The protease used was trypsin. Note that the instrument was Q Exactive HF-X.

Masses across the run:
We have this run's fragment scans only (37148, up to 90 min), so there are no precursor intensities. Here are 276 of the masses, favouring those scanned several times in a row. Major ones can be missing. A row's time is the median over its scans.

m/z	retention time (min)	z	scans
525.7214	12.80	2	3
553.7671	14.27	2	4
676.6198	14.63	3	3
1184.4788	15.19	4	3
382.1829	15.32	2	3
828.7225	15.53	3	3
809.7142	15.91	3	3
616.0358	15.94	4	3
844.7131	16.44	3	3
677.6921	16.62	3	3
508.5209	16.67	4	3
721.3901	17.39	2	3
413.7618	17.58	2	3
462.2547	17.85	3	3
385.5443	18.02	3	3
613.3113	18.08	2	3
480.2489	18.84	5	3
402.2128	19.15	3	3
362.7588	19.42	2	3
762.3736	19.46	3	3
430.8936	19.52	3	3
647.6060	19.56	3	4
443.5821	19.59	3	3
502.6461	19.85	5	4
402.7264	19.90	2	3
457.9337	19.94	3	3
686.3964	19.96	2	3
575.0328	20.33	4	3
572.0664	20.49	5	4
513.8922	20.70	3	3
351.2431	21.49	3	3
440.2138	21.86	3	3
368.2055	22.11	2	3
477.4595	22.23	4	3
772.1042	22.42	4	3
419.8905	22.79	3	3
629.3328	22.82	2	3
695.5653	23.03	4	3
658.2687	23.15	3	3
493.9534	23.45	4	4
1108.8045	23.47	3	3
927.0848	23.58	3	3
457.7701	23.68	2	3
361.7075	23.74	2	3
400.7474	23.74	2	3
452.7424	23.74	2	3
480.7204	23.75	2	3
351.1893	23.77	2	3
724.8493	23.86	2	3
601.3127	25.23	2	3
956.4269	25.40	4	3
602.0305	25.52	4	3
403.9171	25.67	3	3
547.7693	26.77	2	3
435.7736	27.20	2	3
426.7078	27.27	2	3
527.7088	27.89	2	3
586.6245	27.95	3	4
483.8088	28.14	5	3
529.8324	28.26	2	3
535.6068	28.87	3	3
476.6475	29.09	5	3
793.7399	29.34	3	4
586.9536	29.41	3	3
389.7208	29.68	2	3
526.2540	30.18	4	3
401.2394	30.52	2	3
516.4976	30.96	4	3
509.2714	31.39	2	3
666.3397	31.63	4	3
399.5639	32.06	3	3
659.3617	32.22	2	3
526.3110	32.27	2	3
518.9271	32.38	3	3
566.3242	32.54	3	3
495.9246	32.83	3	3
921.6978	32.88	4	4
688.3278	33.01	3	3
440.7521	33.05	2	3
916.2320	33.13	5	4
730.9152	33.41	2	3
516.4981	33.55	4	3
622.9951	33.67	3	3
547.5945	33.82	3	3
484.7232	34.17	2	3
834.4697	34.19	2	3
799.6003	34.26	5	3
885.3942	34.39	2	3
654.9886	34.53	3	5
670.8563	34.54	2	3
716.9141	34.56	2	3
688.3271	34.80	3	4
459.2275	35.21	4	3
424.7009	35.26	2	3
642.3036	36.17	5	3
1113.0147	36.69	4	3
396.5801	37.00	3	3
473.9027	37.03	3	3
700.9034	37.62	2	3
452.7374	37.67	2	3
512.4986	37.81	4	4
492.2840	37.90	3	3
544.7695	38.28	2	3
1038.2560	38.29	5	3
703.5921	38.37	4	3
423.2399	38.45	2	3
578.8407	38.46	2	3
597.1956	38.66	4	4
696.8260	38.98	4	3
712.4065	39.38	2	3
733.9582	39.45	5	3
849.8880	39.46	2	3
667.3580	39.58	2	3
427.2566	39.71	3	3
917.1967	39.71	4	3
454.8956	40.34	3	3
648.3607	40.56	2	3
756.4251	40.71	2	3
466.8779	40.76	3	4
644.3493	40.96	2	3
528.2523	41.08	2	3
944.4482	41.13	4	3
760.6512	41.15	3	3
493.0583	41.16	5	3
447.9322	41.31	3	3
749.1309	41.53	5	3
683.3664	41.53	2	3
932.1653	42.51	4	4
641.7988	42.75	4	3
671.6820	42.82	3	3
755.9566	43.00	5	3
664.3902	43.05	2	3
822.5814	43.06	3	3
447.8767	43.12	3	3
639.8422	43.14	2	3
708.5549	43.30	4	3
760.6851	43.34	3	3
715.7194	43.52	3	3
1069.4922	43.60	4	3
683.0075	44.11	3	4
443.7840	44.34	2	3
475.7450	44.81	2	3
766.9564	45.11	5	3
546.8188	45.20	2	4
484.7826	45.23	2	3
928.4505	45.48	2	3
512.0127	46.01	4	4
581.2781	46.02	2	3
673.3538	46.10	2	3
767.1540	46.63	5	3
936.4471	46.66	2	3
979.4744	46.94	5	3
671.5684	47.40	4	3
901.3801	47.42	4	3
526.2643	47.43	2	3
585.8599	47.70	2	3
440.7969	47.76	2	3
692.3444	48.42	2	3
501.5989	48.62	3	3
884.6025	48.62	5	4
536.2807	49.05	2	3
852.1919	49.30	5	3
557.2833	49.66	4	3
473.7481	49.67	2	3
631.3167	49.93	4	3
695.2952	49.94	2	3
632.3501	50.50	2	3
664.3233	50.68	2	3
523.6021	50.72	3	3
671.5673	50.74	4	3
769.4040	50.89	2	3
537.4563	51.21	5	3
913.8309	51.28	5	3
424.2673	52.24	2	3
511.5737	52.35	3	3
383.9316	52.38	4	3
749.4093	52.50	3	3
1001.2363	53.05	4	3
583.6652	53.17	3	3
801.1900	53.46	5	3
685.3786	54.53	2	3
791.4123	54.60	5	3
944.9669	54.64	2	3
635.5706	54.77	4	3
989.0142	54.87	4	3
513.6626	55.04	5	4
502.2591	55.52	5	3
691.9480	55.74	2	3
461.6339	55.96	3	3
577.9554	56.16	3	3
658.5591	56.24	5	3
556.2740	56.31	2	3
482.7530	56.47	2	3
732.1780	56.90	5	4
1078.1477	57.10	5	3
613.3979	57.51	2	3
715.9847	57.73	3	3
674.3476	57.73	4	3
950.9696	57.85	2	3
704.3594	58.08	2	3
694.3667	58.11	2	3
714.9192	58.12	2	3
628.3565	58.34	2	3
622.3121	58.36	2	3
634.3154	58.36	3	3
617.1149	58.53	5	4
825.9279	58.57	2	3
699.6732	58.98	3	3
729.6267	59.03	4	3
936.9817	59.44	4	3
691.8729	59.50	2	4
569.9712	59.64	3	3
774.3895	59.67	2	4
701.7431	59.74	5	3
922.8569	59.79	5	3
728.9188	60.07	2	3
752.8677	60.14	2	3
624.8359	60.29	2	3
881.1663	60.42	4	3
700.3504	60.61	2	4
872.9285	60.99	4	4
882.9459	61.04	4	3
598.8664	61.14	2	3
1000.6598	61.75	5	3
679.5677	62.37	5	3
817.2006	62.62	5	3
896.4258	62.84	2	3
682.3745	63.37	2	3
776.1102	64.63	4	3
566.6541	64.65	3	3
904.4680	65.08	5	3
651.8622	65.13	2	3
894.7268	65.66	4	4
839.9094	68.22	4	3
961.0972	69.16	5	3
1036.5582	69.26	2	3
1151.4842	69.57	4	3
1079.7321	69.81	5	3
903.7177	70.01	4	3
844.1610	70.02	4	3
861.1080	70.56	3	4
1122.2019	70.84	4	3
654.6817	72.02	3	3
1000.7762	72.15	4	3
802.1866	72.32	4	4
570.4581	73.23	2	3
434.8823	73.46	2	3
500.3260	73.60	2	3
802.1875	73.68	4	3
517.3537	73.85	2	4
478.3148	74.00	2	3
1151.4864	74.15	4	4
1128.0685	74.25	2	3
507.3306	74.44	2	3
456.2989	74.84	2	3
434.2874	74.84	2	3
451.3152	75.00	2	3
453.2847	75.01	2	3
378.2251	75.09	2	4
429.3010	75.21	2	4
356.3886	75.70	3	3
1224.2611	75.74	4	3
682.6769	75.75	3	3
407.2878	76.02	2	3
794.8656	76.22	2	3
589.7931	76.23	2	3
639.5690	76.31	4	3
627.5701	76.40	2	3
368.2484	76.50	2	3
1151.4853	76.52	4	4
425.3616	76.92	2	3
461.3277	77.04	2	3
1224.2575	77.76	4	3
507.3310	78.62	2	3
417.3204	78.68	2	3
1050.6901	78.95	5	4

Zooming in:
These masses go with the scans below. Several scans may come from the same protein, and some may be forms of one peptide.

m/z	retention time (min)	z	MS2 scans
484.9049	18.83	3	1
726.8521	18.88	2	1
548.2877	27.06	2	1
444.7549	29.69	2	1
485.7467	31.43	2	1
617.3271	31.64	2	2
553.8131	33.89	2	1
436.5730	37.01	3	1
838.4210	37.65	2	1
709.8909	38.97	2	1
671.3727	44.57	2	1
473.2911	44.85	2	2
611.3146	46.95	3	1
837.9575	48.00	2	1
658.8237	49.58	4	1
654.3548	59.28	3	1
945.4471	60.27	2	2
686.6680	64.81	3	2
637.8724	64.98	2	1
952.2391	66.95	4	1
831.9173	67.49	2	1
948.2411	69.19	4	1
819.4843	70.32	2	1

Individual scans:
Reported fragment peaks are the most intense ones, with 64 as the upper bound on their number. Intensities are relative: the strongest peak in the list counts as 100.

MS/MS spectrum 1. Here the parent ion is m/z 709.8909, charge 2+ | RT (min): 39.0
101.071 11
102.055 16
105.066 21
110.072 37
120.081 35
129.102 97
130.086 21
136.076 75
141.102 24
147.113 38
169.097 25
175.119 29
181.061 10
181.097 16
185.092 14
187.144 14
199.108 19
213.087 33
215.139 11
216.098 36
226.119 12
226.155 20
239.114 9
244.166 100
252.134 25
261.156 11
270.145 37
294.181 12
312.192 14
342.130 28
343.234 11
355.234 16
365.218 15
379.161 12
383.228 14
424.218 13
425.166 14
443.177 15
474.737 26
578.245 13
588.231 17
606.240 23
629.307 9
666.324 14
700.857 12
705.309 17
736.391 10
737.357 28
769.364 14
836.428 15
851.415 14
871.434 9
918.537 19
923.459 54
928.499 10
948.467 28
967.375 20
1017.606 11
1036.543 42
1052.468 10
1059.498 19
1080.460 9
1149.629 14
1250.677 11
Match: APTILSVANQYNK - high
Fragment assignments: 101.071 imm(Q), 129.102 y1-H2O, 130.086 y1-NH3, 136.076 imm(Y), 141.102 a2, 147.113 y1, 169.097 b2, 252.134 b3-H2O, 261.156 y2, 270.145 b3, 294.181 internal PTI-H2O, 312.192 internal PTI, 355.234 a4, 365.218 b4-H2O, 383.228 b4, 424.218 y3, 666.324 y5, 737.357 y6, 836.428 y7, 923.459 y8, 1036.543 y9, 1149.629 y10, 1250.677 y11

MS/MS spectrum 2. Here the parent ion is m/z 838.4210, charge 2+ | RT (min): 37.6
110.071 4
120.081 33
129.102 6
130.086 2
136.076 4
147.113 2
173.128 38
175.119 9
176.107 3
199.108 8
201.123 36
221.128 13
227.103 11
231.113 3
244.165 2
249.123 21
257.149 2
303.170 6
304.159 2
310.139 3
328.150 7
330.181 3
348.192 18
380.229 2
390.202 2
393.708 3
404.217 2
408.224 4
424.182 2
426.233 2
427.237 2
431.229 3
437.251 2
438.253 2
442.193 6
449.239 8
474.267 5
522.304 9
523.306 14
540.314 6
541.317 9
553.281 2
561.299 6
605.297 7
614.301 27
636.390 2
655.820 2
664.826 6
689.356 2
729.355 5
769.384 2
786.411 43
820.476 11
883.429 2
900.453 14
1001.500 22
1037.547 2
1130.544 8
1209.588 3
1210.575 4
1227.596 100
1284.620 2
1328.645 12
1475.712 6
Match: SIFTPETNPQSGLER - very high
Fragment assignments: 120.081 imm(F), 173.128 a2, 175.119 y1, 199.108 internal TP, 201.123 b2, 221.128 internal FT-CO, 227.103 internal PE, 231.113 internal FT-H2O, 249.123 internal FT, 304.159 y2, 310.139 internal TPE-H2O, 328.150 internal TPE, 330.181 b3-H2O, 348.192 b3, 393.708 y7++, 431.229 b4-H2O, 442.193 internal PETN, 449.239 b4, 474.267 y4, 561.299 y5, 605.297 y11-H2O++, 614.301 y11++, 655.820 y12-H2O++, 664.826 y12++, 689.356 y6, 729.355 y13-H2O++, 769.384 y7-NH3, 786.411 y7, 883.429 y8-NH3, 900.453 y8, 1001.500 y9, 1130.544 y10, 1209.588 y11-H2O, 1210.575 y11-NH3, 1227.596 y11, 1328.645 y12, 1475.712 y13

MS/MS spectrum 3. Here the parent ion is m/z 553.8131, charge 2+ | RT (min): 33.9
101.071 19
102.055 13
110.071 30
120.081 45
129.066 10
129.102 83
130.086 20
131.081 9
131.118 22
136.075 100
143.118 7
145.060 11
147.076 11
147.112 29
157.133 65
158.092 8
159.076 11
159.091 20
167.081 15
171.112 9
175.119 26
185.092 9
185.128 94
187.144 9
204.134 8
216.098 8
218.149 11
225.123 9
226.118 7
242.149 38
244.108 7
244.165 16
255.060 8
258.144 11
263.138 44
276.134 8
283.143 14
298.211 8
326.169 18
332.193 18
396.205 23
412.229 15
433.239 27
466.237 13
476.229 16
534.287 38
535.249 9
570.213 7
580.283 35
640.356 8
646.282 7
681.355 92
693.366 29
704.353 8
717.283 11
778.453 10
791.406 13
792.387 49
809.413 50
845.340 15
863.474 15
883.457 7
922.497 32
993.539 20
Match: LALQFTTNAK - very high
Fragment assignments: 101.071 imm(Q), 120.081 imm(F), 129.102 y1-H2O, 130.086 y1-NH3, 147.112 y1, 157.133 a2, 185.128 b2, 216.098 internal TN, 218.149 y2, 242.149 internal LQ, 276.134 internal QF, 298.211 b3, 332.193 y3, 396.205 y7-H2O++, 433.239 y4, 534.287 y5, 681.355 y6, 791.406 y7-H2O, 792.387 y7-NH3, 809.413 y7, 922.497 y8, 993.539 y9

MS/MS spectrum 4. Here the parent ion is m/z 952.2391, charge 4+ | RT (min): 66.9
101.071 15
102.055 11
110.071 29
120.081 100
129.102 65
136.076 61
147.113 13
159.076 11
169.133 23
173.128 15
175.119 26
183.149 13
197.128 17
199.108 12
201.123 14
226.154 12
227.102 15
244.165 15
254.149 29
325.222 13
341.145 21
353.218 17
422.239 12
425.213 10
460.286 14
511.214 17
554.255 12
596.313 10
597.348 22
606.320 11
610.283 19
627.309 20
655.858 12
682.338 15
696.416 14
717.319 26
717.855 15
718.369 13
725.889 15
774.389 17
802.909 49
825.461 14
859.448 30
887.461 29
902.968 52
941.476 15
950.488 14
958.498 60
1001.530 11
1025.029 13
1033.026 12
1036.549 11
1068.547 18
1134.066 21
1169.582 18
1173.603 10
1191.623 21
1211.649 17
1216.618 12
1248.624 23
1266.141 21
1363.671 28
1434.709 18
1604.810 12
Match: VGAADNVFLAPVGVSAAMAM[Oxidation]LSLGLAGDTHQEVHTALR - high / VGAADNVFLAPVGVSAAM[Oxidation]AMLSLGLAGDTHQEVHTALR - very low
The site of the modification is ambiguous.
Fragment assignments (top candidate): 101.071 imm(Q), 102.055 imm(E), 110.071 imm(H), 120.081 imm(F), 129.102 a2, 159.076 internal SA, 169.133 internal PV-CO, 173.128 internal LS-CO, 175.119 y1, 197.128 internal PV, 201.123 internal LS, 254.149 internal PVG, 353.218 internal PVGV, 460.286 y4, 511.214 b6-NH3, 596.313 y10++, 597.348 y5, 610.283 b7-NH3, 627.309 b7, 682.338 y12++, 696.416 y6, 717.855 y13++, 802.909 y15++, 825.461 y7, 859.448 y16++, 887.461 b9, 902.968 y17++, 941.476 b10-NH3, 958.498 b10, 1033.026 y19++, 1036.549 y20-CH4SO++, 1068.547 y20++, 1134.066 y21++, 1169.582 y22++, 1191.623 y10, 1211.649 b13, 1216.618 y24-CH4SO++, 1248.624 y24++, 1363.671 y12, 1434.709 y13, 1604.810 y15

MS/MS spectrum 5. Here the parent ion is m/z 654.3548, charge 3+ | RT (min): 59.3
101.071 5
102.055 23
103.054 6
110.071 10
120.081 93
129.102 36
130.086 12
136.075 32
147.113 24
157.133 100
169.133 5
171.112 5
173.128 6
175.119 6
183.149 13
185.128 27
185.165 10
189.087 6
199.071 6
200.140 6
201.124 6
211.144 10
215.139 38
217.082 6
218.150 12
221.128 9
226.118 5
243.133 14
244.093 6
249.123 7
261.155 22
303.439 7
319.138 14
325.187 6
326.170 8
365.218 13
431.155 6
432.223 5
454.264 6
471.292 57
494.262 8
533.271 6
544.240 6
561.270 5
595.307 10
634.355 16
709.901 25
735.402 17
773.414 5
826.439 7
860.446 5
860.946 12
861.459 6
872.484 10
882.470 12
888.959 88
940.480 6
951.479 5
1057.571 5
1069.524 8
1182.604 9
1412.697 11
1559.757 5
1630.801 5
Match: IENGFLSKSTFTYPLNK selected as M+2 - high
Fragment assignments: 102.055 imm(E), 120.081 imm(F), 129.102 y1-H2O, 130.086 y1-NH3, 136.075 imm(Y), 147.113 y1, 215.139 a2, 243.133 b2, 261.155 y2, 319.138 internal NGF, 325.187 internal PLN, 432.223 internal NGFL, 454.264 y4-NH3, 471.292 y4, 533.271 a5, 544.240 b5-NH3, 561.270 b5, 634.355 y5, 735.402 y6, 773.414 y13++, 882.470 y7

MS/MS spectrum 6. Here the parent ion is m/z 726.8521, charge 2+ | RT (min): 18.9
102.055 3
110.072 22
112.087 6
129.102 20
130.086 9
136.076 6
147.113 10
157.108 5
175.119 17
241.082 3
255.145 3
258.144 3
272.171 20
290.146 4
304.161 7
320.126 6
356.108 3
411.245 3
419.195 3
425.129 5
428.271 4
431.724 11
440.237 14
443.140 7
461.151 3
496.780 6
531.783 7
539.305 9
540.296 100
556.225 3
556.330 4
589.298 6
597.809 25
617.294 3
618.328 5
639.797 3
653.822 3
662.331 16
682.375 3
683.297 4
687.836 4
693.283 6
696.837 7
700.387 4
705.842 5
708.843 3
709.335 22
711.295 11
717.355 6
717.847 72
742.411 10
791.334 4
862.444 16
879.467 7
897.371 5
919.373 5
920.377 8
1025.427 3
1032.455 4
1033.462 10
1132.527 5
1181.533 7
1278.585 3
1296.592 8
Match: EEDSIHWQRPR - very high
Fragment assignments: 102.055 a1, 110.072 imm(H), 112.087 imm(R-NH3), 157.108 y1-H2O, 175.119 y1, 241.082 b2-H2O, 255.145 y2-NH3, 272.171 y2, 356.108 b3-H2O, 411.245 y3-NH3, 428.271 y3, 431.724 y6-NH3++, 440.237 y6++, 443.140 b4-H2O, 461.151 b4, 496.780 y7++, 531.783 y8-NH3++, 539.305 y4-NH3, 540.296 y8++, 556.225 b5-H2O, 556.330 y4, 589.298 y9-NH3++, 597.809 y9++, 639.797 b10++, 653.822 y10-NH3++, 662.331 y10++, 683.297 a6, 693.283 b6-H2O, 711.295 b6, 717.847 precursor-H2O++, 742.411 y5, 862.444 y6-NH3, 879.467 y6, 897.371 b7, 1025.427 b8, 1181.533 b9, 1278.585 b10

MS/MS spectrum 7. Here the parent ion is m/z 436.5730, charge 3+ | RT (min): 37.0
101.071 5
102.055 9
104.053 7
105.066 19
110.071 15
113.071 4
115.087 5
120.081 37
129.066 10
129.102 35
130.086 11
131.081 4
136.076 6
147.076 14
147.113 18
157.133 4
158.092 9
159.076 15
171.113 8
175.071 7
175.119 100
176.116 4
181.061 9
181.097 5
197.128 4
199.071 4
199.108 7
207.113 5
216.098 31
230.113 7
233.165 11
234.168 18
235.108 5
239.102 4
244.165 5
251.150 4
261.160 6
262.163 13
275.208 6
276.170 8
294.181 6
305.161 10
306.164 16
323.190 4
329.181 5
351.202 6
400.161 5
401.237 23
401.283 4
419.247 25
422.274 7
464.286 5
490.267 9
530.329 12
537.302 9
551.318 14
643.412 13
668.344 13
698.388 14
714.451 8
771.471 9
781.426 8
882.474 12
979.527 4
Match: SQLPTIMDFKK - very high
Fragment assignments: 101.071 imm(Q), 104.053 imm(M), 120.081 imm(F), 129.102 y1-H2O, 130.086 y1-NH3, 147.113 y1, 199.071 b2-NH3, 216.098 b2, 275.208 y2, 329.181 b3, 422.274 y3, 490.267 y8++, 537.302 y4, 668.344 y5, 781.426 y6, 882.474 y7, 979.527 y8
Likely interfering peptide: TGALELLR, charge 2, m/z 436.76; its peaks: 159.076 b2, 175.119 y1, 230.113 b3, 530.329 y4, 643.412 y5, 714.451 y6, 771.471 y7

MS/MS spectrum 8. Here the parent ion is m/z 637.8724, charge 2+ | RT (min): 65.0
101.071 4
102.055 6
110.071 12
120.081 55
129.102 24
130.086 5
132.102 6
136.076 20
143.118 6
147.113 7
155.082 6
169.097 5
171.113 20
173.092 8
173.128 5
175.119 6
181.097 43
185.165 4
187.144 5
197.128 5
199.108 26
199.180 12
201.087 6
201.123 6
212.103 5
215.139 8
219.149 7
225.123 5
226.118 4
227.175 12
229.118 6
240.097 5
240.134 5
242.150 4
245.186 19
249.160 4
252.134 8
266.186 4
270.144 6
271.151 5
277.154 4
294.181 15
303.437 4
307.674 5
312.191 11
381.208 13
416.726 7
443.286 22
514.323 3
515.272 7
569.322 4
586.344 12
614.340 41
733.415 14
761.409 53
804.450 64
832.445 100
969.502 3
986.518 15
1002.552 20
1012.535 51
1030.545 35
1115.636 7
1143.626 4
Match: RNPFVFAPTLL - high
Fragment assignments: 120.081 imm(F), 132.102 y1, 169.097 internal AP, 171.113 internal PT-CO, 181.097 internal PT-H2O, 187.144 internal TL-CO, 197.128 internal TL-H2O, 199.108 internal PT, 212.103 internal NP, 215.139 internal TL, 227.175 y2-H2O, 245.186 y2, 252.134 internal APT-H2O, 270.144 internal APT, 271.151 b2, 294.181 internal PTL-H2O, 307.674 b5++, 312.191 internal PTL, 381.208 b6++, 416.726 b7++, 443.286 y4, 514.323 y5, 515.272 b4, 586.344 a5, 614.340 b5, 733.415 a6, 761.409 b6, 804.450 a7, 832.445 b7, 1002.552 a9, 1012.535 b9-H2O, 1030.545 b9, 1115.636 a10, 1143.626 b10

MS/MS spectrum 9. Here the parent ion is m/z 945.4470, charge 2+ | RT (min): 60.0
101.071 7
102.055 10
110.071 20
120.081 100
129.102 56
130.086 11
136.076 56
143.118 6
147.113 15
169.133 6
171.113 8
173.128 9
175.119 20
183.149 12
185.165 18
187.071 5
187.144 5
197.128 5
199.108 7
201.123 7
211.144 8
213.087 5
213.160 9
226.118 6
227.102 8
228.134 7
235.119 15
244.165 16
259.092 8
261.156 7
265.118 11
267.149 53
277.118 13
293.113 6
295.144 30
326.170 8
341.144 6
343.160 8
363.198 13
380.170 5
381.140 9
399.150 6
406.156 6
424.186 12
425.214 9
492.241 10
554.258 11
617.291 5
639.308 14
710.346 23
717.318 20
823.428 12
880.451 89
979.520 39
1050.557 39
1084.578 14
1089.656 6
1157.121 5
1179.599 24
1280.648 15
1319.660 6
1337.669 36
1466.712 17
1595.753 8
Match: FFEEGTEAVGLAFESTR - very high
Fragment assignments: 102.055 imm(E), 120.081 imm(F), 143.118 internal AV-CO, 171.113 internal AV, 175.119 y1, 187.071 internal EG, 228.134 internal AVG, 259.092 internal EE, 267.149 a2, 277.118 internal FE, 295.144 b2, 363.198 y3, 424.186 b3, 492.241 y4, 639.308 y5, 710.346 y6, 823.428 y7, 880.451 y8, 979.520 y9, 1050.557 y10, 1179.599 y11, 1280.648 y12, 1319.660 y13-H2O, 1337.669 y13, 1466.712 y14, 1595.753 y15

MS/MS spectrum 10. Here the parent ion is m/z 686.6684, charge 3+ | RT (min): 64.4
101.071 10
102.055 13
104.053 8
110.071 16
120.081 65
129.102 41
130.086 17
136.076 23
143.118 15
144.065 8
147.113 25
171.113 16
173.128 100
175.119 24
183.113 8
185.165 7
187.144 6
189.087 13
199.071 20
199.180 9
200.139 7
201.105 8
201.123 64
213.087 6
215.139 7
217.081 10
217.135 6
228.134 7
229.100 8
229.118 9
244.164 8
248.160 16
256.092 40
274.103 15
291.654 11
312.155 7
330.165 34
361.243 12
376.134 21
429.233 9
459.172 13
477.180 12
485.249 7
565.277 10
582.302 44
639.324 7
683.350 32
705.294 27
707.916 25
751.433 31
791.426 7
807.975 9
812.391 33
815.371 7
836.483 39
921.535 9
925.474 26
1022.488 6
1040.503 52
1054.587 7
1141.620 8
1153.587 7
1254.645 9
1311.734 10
Match: TVEVPMM[Oxidation]TLDLETPYFR - low / TVEVPM[Oxidation]MTLDLETPYFR - low
The site of the modification is ambiguous.
Fragment assignments (top candidate): 102.055 imm(E), 104.053 imm(M), 120.081 imm(F), 136.076 imm(Y), 173.128 a2, 175.119 y1, 183.113 b2-H2O, 187.144 internal TL-CO, 201.105 internal PM-CO, 201.123 b2, 215.139 internal TL, 229.100 internal PM, 229.118 internal VE, 291.654 y4++, 312.155 b3-H2O, 330.165 b3, 376.134 internal PMM[Oxidation], 429.233 b4, 477.180 internal PMM[Oxidation]T, 485.249 y3, 565.277 y4-NH3, 582.302 y4, 683.350 y5, 705.294 internal PMM[Oxidation]TLD, 812.391 y6, 925.474 y7, 1022.488 y8-H2O, 1040.503 y8, 1153.587 y9

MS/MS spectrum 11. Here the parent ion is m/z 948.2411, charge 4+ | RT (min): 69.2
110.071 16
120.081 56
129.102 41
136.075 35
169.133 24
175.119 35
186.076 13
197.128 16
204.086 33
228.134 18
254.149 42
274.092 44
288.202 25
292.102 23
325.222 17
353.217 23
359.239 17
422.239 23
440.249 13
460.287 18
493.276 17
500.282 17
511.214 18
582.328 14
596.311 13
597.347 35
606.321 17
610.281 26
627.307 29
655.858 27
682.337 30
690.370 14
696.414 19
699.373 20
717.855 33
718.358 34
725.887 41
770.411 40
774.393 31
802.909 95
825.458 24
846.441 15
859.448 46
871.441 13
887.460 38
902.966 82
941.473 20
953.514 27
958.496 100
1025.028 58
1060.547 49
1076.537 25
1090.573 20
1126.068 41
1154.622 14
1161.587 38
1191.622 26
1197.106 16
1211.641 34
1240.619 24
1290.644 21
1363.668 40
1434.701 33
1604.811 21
Relative to scan 4, the neutral mass is about 15.99 Da lighter. Recurring here: scan 4's y12, y12++, y13, y13++, y15, y15++, y16++ and y17++. Moved by the same mass, divided by the ion's charge: scan 4's y19++ to 1025.028, y20++ to 1060.547, y21++ to 1126.068, y22++ to 1161.587, y24++ to 1240.619.
Match: VGAADNVFLAPVGVSAAMAMLSLGLAGDTHQEVHTALR - very high
Fragment assignments: 110.071 imm(H), 120.081 imm(F), 129.102 a2, 169.133 internal PV-CO, 175.119 y1, 197.128 internal PV, 228.134 b3, 254.149 internal PVG, 288.202 y2, 353.217 internal PVGV, 359.239 y3, 440.249 internal PVGVS, 460.287 y4, 511.214 b6-NH3, 596.311 y10++, 597.347 y5, 610.281 b7-NH3, 627.307 b7, 682.337 y12++, 696.414 y6, 717.855 y13++, 718.358 y13++ 13C, 802.909 y15++, 825.458 y7, 859.448 y16++, 887.460 b9, 902.966 y17++, 941.473 b10-NH3, 953.514 y8, 958.496 b10, 1025.028 y19++, 1060.547 y20++, 1090.573 y9, 1126.068 y21++, 1154.622 b12, 1161.587 y22++, 1191.622 y10, 1197.106 y23++, 1211.641 b13, 1240.619 y24++, 1363.668 y12, 1434.701 y13, 1604.811 y15

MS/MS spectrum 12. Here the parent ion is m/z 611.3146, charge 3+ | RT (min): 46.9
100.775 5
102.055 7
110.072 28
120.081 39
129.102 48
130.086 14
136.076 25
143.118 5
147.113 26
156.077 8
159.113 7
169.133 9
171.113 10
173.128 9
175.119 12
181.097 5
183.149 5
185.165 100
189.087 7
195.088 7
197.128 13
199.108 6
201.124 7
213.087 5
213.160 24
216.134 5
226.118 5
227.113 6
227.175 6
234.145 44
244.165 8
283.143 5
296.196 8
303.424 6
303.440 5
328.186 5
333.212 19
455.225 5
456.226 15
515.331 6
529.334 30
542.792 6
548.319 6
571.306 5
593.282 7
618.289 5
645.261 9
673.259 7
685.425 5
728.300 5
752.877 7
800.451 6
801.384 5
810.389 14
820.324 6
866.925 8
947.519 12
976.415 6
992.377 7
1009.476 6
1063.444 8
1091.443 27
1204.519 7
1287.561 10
Match: VLDTFDGHFDGVPVVSK - very high
Fragment assignments: 110.072 imm(H), 120.081 imm(F), 129.102 y1-H2O, 130.086 y1-NH3, 147.113 y1, 169.133 internal VP-CO, 185.165 a2, 195.088 internal GH, 197.128 internal VP, 213.160 b2, 216.134 y2-H2O, 234.145 y2, 296.196 internal VPV, 328.186 b3, 333.212 y3, 529.334 y5, 542.792 y10++, 571.306 y11++, 685.425 y7, 752.877 y14++, 800.451 y8, 801.384 y15-H2O++, 810.389 y15++, 866.925 y16++, 947.519 y9, 1204.519 b11

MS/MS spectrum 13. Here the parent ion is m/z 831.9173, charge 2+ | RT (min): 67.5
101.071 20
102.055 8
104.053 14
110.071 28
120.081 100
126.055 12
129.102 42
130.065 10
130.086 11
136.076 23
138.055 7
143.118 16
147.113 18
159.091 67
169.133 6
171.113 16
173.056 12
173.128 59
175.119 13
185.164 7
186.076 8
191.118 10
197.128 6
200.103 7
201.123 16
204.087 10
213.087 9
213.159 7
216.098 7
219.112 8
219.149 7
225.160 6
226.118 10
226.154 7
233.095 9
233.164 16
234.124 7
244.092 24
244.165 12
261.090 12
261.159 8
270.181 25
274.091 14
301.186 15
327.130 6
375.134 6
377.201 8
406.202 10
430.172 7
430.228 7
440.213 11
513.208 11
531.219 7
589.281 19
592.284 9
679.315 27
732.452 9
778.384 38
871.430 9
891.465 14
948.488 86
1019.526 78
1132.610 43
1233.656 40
Match: DGAWTLAGIVSWGSSR - very high
Fragment assignments: 143.118 internal GI-CO, 159.091 imm(W), 171.113 internal GI, 173.056 b2, 175.119 y1, 185.164 internal IV-CO, 213.159 internal IV, 216.098 a3, 244.092 b3, 270.181 internal GIV, 406.202 y4, 430.172 b4, 513.208 b5-H2O, 531.219 b5, 592.284 y5, 679.315 y6, 778.384 y7, 891.465 y8, 948.488 y9, 1019.526 y10, 1132.610 y11, 1233.656 y12

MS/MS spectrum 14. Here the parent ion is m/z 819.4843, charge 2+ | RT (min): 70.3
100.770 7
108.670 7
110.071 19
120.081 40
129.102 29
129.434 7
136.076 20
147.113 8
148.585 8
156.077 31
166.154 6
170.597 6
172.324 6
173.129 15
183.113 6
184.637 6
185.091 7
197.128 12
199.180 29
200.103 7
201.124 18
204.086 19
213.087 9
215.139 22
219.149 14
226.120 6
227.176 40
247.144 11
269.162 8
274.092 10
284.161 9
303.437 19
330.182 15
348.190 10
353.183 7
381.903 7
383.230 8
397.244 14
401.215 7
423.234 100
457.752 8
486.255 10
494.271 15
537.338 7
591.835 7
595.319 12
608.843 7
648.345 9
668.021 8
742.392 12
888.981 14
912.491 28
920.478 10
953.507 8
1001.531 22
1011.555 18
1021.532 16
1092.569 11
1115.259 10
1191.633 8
Match: LLLSTVVGLFTAPGLH - very high
Fragment assignments: 110.071 imm(H), 120.081 imm(F), 156.077 y1, 173.129 internal LS-CO, 183.113 internal LS-H2O, 199.180 a2, 201.124 internal LS, 226.120 internal APG, 227.176 b2, 269.162 y2, 423.234 y4, 494.271 y5, 595.319 y6, 742.392 y7, 912.491 y9, 1011.555 y10

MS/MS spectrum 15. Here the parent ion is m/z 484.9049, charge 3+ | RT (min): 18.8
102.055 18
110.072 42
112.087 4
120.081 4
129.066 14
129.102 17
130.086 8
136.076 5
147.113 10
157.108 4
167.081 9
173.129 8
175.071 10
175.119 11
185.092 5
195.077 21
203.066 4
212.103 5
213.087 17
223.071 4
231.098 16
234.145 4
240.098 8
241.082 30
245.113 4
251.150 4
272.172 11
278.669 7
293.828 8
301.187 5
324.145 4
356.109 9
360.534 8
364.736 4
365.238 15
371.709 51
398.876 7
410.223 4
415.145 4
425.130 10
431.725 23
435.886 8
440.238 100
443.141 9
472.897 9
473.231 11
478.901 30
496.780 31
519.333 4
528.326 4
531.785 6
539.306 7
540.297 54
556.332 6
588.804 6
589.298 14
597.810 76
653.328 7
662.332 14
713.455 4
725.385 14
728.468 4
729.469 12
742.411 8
Same neutral mass as scan 6, at another charge and at about the same time. Recurring here: that scan's y2, y4, y5, y6++, y7++, y8++, y9++ and y10++.
Match: EEDSIHWQRPR - very high
Fragment assignments: 102.055 a1, 110.072 imm(H), 112.087 imm(R-NH3), 157.108 y1-H2O, 175.071 internal DS-CO, 175.119 y1, 203.066 internal DS, 231.098 a2, 241.082 b2-H2O, 251.150 internal IH, 272.172 y2, 278.669 y4++, 324.145 internal HW, 356.109 b3-H2O, 360.534 y8+++, 371.709 y5++, 398.876 y9+++, 431.725 y6-NH3++, 440.238 y6++, 443.141 b4-H2O, 478.901 precursor-H2O+++, 496.780 y7++, 531.785 y8-NH3++, 539.306 y4-NH3, 540.297 y8++, 556.332 y4, 588.804 y9-H2O++, 589.298 y9-NH3++, 597.810 y9++, 653.328 y10-H2O++, 662.332 y10++, 725.385 y5-NH3, 742.411 y5

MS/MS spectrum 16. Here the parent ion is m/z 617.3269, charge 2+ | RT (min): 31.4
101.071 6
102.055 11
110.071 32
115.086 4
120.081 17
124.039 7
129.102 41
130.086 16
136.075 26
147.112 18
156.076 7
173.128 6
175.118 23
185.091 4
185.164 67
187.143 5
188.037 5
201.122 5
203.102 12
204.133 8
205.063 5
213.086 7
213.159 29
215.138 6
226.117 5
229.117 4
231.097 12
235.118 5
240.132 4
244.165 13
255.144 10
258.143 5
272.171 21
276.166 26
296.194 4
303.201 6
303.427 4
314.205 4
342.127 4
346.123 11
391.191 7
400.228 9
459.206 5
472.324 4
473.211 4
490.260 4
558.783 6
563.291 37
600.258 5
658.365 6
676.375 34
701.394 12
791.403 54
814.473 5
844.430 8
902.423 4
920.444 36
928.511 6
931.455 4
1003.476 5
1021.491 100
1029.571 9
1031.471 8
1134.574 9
Match: VLTEDIYQPR - very high
Fragment assignments: 101.071 imm(Q), 102.055 imm(E), 136.075 imm(Y), 175.118 y1, 185.164 a2, 187.143 internal LT-CO, 201.122 internal DI-CO, 203.102 internal TE-CO, 213.086 internal TE-H2O, 213.159 b2, 215.138 internal LT, 226.117 internal QP, 229.117 internal DI, 231.097 internal TE, 255.144 y2-NH3, 272.171 y2, 296.194 b3-H2O, 314.205 b3, 346.123 internal TED, 400.228 y3, 459.206 internal LTED, 558.783 y9-H2O++, 563.291 y4, 676.375 y5, 791.403 y6, 920.444 y7, 1003.476 y8-H2O, 1021.491 y8, 1134.574 y9
Likely interfering peptide: GM[Oxidation]TNINDALLR, charge 2, m/z 617.32; its peaks: 205.063 b2, 472.324 y4, 701.394 y6, 814.473 y7, 928.511 y8, 1029.571 y9

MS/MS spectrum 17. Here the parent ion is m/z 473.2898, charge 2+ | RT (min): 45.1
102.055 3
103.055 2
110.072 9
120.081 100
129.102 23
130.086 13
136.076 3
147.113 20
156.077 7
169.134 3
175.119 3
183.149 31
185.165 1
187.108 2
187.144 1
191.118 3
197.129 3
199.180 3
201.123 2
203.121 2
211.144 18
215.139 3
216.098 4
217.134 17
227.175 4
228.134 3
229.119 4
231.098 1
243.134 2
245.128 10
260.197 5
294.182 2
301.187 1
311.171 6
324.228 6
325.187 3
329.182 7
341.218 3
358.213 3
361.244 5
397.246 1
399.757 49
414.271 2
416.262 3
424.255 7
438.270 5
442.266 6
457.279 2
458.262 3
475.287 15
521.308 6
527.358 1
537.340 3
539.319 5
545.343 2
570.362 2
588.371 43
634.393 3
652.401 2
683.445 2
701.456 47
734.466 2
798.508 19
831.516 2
Match: FPLINTLK - very high
Fragment assignments: 120.081 imm(F), 129.102 y1-H2O, 130.086 y1-NH3, 147.113 y1, 183.149 internal PL-CO, 187.144 internal TL-CO, 197.129 internal TL-H2O, 199.180 internal LI-CO, 211.144 internal PL, 215.139 internal TL, 216.098 internal NT, 217.134 a2, 227.175 internal LI, 228.134 internal IN, 245.128 b2, 260.197 y2, 311.171 internal INT-H2O, 324.228 internal PLI, 329.182 internal INT, 341.218 internal LIN, 358.213 b3, 361.244 y3, 399.757 y7++, 438.270 internal PLIN, 442.266 internal LINT, 457.279 y4-H2O, 458.262 y4-NH3, 475.287 y4, 539.319 internal PLINT, 570.362 y5-H2O, 588.371 y5, 652.401 internal PLINTL, 683.445 y6-H2O, 701.456 y6, 798.508 y7

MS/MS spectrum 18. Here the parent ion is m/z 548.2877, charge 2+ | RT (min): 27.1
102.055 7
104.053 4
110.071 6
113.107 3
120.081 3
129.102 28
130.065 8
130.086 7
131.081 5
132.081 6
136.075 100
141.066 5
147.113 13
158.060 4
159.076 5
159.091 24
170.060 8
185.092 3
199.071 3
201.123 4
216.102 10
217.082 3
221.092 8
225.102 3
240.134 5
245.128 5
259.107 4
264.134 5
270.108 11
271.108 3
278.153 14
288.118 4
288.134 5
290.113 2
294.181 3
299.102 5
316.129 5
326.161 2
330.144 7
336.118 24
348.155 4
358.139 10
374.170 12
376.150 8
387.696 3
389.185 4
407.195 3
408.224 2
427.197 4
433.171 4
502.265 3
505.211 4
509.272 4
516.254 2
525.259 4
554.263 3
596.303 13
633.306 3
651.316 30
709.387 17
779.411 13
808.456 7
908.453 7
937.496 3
Match: ASEVLSTNFK - very high
Fragment assignments: 102.055 imm(E), 120.081 imm(F), 129.102 y1-H2O, 130.086 y1-NH3, 131.081 a2, 141.066 b2-H2O, 147.113 y1, 159.076 b2, 270.108 b3-H2O, 288.118 b3, 294.181 y2, 408.224 y3, 509.272 y4, 596.303 y5, 709.387 y6, 808.456 y7, 937.496 y8

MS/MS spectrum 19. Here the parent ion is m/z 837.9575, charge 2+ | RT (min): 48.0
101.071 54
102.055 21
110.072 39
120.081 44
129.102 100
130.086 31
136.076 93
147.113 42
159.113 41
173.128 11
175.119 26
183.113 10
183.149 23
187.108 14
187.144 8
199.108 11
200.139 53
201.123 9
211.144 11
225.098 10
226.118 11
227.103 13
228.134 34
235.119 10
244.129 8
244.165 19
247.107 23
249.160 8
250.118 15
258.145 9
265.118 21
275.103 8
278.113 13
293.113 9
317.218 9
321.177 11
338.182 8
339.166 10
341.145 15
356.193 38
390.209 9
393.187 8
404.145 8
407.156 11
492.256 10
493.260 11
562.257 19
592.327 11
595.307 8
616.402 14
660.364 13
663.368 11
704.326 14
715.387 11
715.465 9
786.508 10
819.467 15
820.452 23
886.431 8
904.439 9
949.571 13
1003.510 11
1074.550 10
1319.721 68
Match: NLQPGSEYAVSLVAVK - very high
Fragment assignments: 101.071 imm(Q), 102.055 imm(E), 129.102 y1-H2O, 130.086 y1-NH3, 136.076 imm(Y), 147.113 y1, 200.139 a2, 228.134 b2, 258.145 internal AVS, 317.218 y3, 338.182 b3-H2O, 339.166 b3-NH3, 356.193 b3, 492.256 b5-H2O, 616.402 y6, 660.364 y13++, 715.387 y14-H2O++, 715.465 y7, 786.508 y8, 949.571 y9, 1319.721 y13

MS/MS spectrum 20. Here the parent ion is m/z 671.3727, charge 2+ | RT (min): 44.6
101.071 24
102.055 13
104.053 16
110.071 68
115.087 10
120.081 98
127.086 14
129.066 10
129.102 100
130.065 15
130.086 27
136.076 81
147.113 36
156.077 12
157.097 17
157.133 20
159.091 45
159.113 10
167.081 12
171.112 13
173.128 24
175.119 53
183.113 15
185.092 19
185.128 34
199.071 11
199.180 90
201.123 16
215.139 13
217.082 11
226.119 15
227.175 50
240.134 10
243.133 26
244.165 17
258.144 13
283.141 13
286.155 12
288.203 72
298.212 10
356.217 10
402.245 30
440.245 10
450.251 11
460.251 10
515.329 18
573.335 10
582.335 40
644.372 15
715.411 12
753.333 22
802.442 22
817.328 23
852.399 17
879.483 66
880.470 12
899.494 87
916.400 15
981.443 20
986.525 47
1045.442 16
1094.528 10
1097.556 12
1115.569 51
Match: LLESPSAALGDIR - very high
Fragment assignments: 102.055 imm(E), 175.119 y1, 199.180 a2, 227.175 b2, 288.203 y2, 356.217 b3, 450.251 y9++, 460.251 y4, 573.335 y5, 644.372 y6, 715.411 y7, 802.442 y8, 899.494 y9, 986.525 y10, 1097.556 y11-H2O, 1115.569 y11

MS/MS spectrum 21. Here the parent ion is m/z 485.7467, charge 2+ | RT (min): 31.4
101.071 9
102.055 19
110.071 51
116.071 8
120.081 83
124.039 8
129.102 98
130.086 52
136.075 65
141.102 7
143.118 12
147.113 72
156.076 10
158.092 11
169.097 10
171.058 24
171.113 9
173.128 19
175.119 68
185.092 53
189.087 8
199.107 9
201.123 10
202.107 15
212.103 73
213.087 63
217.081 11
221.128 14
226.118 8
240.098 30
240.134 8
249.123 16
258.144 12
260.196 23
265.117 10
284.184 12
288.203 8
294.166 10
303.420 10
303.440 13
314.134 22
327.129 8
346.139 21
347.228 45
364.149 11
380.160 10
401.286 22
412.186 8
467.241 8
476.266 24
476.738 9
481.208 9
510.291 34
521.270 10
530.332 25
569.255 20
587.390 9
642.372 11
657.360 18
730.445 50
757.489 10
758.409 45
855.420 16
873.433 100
Match: PDTFYSLK - very high
Fragment assignments: 120.081 imm(F), 129.102 y1-H2O, 130.086 y1-NH3, 136.075 imm(Y), 147.113 y1, 173.128 internal SL-CO, 185.092 a2, 189.087 internal DT-CO, 201.123 internal SL, 213.087 b2, 217.081 internal DT, 221.128 internal TF-CO, 249.123 internal TF, 260.196 y2, 314.134 b3, 346.139 internal DTF-H2O, 347.228 y3, 364.149 internal DTF, 412.186 internal TFY, 476.738 precursor-H2O++, 510.291 y4, 657.360 y5, 758.409 y6, 855.420 y7-H2O, 873.433 y7

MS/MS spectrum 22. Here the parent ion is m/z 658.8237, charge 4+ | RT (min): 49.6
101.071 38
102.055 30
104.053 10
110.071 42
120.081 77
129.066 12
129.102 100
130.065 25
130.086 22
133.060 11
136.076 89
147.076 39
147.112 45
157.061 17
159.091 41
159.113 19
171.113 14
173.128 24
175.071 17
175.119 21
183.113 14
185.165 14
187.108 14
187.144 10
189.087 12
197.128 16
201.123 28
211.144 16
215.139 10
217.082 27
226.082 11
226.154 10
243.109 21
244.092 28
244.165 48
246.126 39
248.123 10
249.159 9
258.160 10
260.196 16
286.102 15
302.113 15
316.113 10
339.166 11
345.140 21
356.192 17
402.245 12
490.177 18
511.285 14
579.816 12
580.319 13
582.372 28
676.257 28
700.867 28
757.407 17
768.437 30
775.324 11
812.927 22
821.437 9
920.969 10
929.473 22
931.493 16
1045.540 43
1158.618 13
Match: SSEADWVTDQLNQINYADHK[Carbamidomethyl]LK - low / SSEADWVTDQLNQINYADH[Carbamidomethyl]KLK - very low
The site of the modification is ambiguous.
Fragment assignments (top candidate): 101.071 imm(Q), 102.055 imm(E), 110.071 imm(H), 129.102 y1-H2O, 130.086 y1-NH3, 136.076 imm(Y), 147.076 a2, 147.112 y1, 157.061 b2-H2O, 159.091 imm(W), 173.128 internal VT-CO, 175.071 b2, 183.113 internal VT-H2O, 189.087 internal SE-CO, 201.123 internal VT, 217.082 internal SE, 243.109 internal NQ, 244.092 internal DQ, 260.196 y2, 286.102 b3-H2O, 302.113 internal DW, 316.113 internal EAD, 345.140 internal TDQ, 356.192 internal QLN, 490.177 b5, 579.816 y9++, 580.319 y9++ 13C, 582.372 y4, 676.257 b6, 700.867 y11++, 757.407 y12++, 768.437 y6, 775.324 b7, 812.927 y13-NH3++, 821.437 y13++, 920.969 y15-NH3++, 929.473 y15++, 931.493 y7, 1045.540 y8, 1158.618 y9

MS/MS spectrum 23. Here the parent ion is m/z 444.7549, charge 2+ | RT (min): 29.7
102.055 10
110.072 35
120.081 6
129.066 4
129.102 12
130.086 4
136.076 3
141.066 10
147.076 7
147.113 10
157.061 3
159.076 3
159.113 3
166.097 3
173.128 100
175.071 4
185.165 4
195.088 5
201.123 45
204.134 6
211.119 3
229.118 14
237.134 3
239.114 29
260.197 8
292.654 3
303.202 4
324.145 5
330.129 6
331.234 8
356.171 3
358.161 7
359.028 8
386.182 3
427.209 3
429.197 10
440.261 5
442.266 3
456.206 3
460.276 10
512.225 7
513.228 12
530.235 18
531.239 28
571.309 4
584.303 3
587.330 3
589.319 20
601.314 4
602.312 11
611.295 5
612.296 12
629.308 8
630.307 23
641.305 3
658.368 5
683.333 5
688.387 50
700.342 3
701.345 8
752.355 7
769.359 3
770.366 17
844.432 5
Match: SLVEEALK - very high
Fragment assignments: 102.055 imm(E), 129.102 y1-H2O, 130.086 y1-NH3, 147.113 y1, 173.128 a2, 201.123 b2, 229.118 internal VE, 260.197 y2, 330.129 internal EEA, 331.234 y3, 358.161 internal VEE, 429.197 internal VEEA, 442.266 y4-H2O, 460.276 y4, 571.309 y5-H2O, 589.319 y5, 629.308 b6, 688.387 y6

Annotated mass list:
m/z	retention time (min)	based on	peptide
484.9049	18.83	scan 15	EEDSIHWQRPR
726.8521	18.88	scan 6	EEDSIHWQRPR
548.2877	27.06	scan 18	ASEVLSTNFK
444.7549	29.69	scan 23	SLVEEALK
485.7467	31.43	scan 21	PDTFYSLK
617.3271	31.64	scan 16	VLTEDIYQPR
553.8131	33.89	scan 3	LALQFTTNAK
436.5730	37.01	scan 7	SQLPTIMDFKK
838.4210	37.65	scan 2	SIFTPETNPQSGLER
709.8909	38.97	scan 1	APTILSVANQYNK
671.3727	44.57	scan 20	LLESPSAALGDIR
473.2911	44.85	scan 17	FPLINTLK
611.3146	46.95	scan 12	VLDTFDGHFDGVPVVSK
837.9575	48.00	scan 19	NLQPGSEYAVSLVAVK
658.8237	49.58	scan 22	SSEADWVTDQLNQINYADHK[Carbamidomethyl]LK (only a guess)
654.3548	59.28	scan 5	IENGFLSKSTFTYPLNK selected as M+2
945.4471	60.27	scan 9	FFEEGTEAVGLAFESTR
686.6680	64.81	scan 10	TVEVPMM[Oxidation]TLDLETPYFR (site uncertain)
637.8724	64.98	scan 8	RNPFVFAPTLL
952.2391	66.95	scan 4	VGAADNVFLAPVGVSAAMAM[Oxidation]LSLGLAGDTHQEVHTALR (site uncertain)
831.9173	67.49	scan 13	DGAWTLAGIVSWGSSR
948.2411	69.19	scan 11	VGAADNVFLAPVGVSAAMAMLSLGLAGDTHQEVHTALR
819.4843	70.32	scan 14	LLLSTVVGLFTAPGLH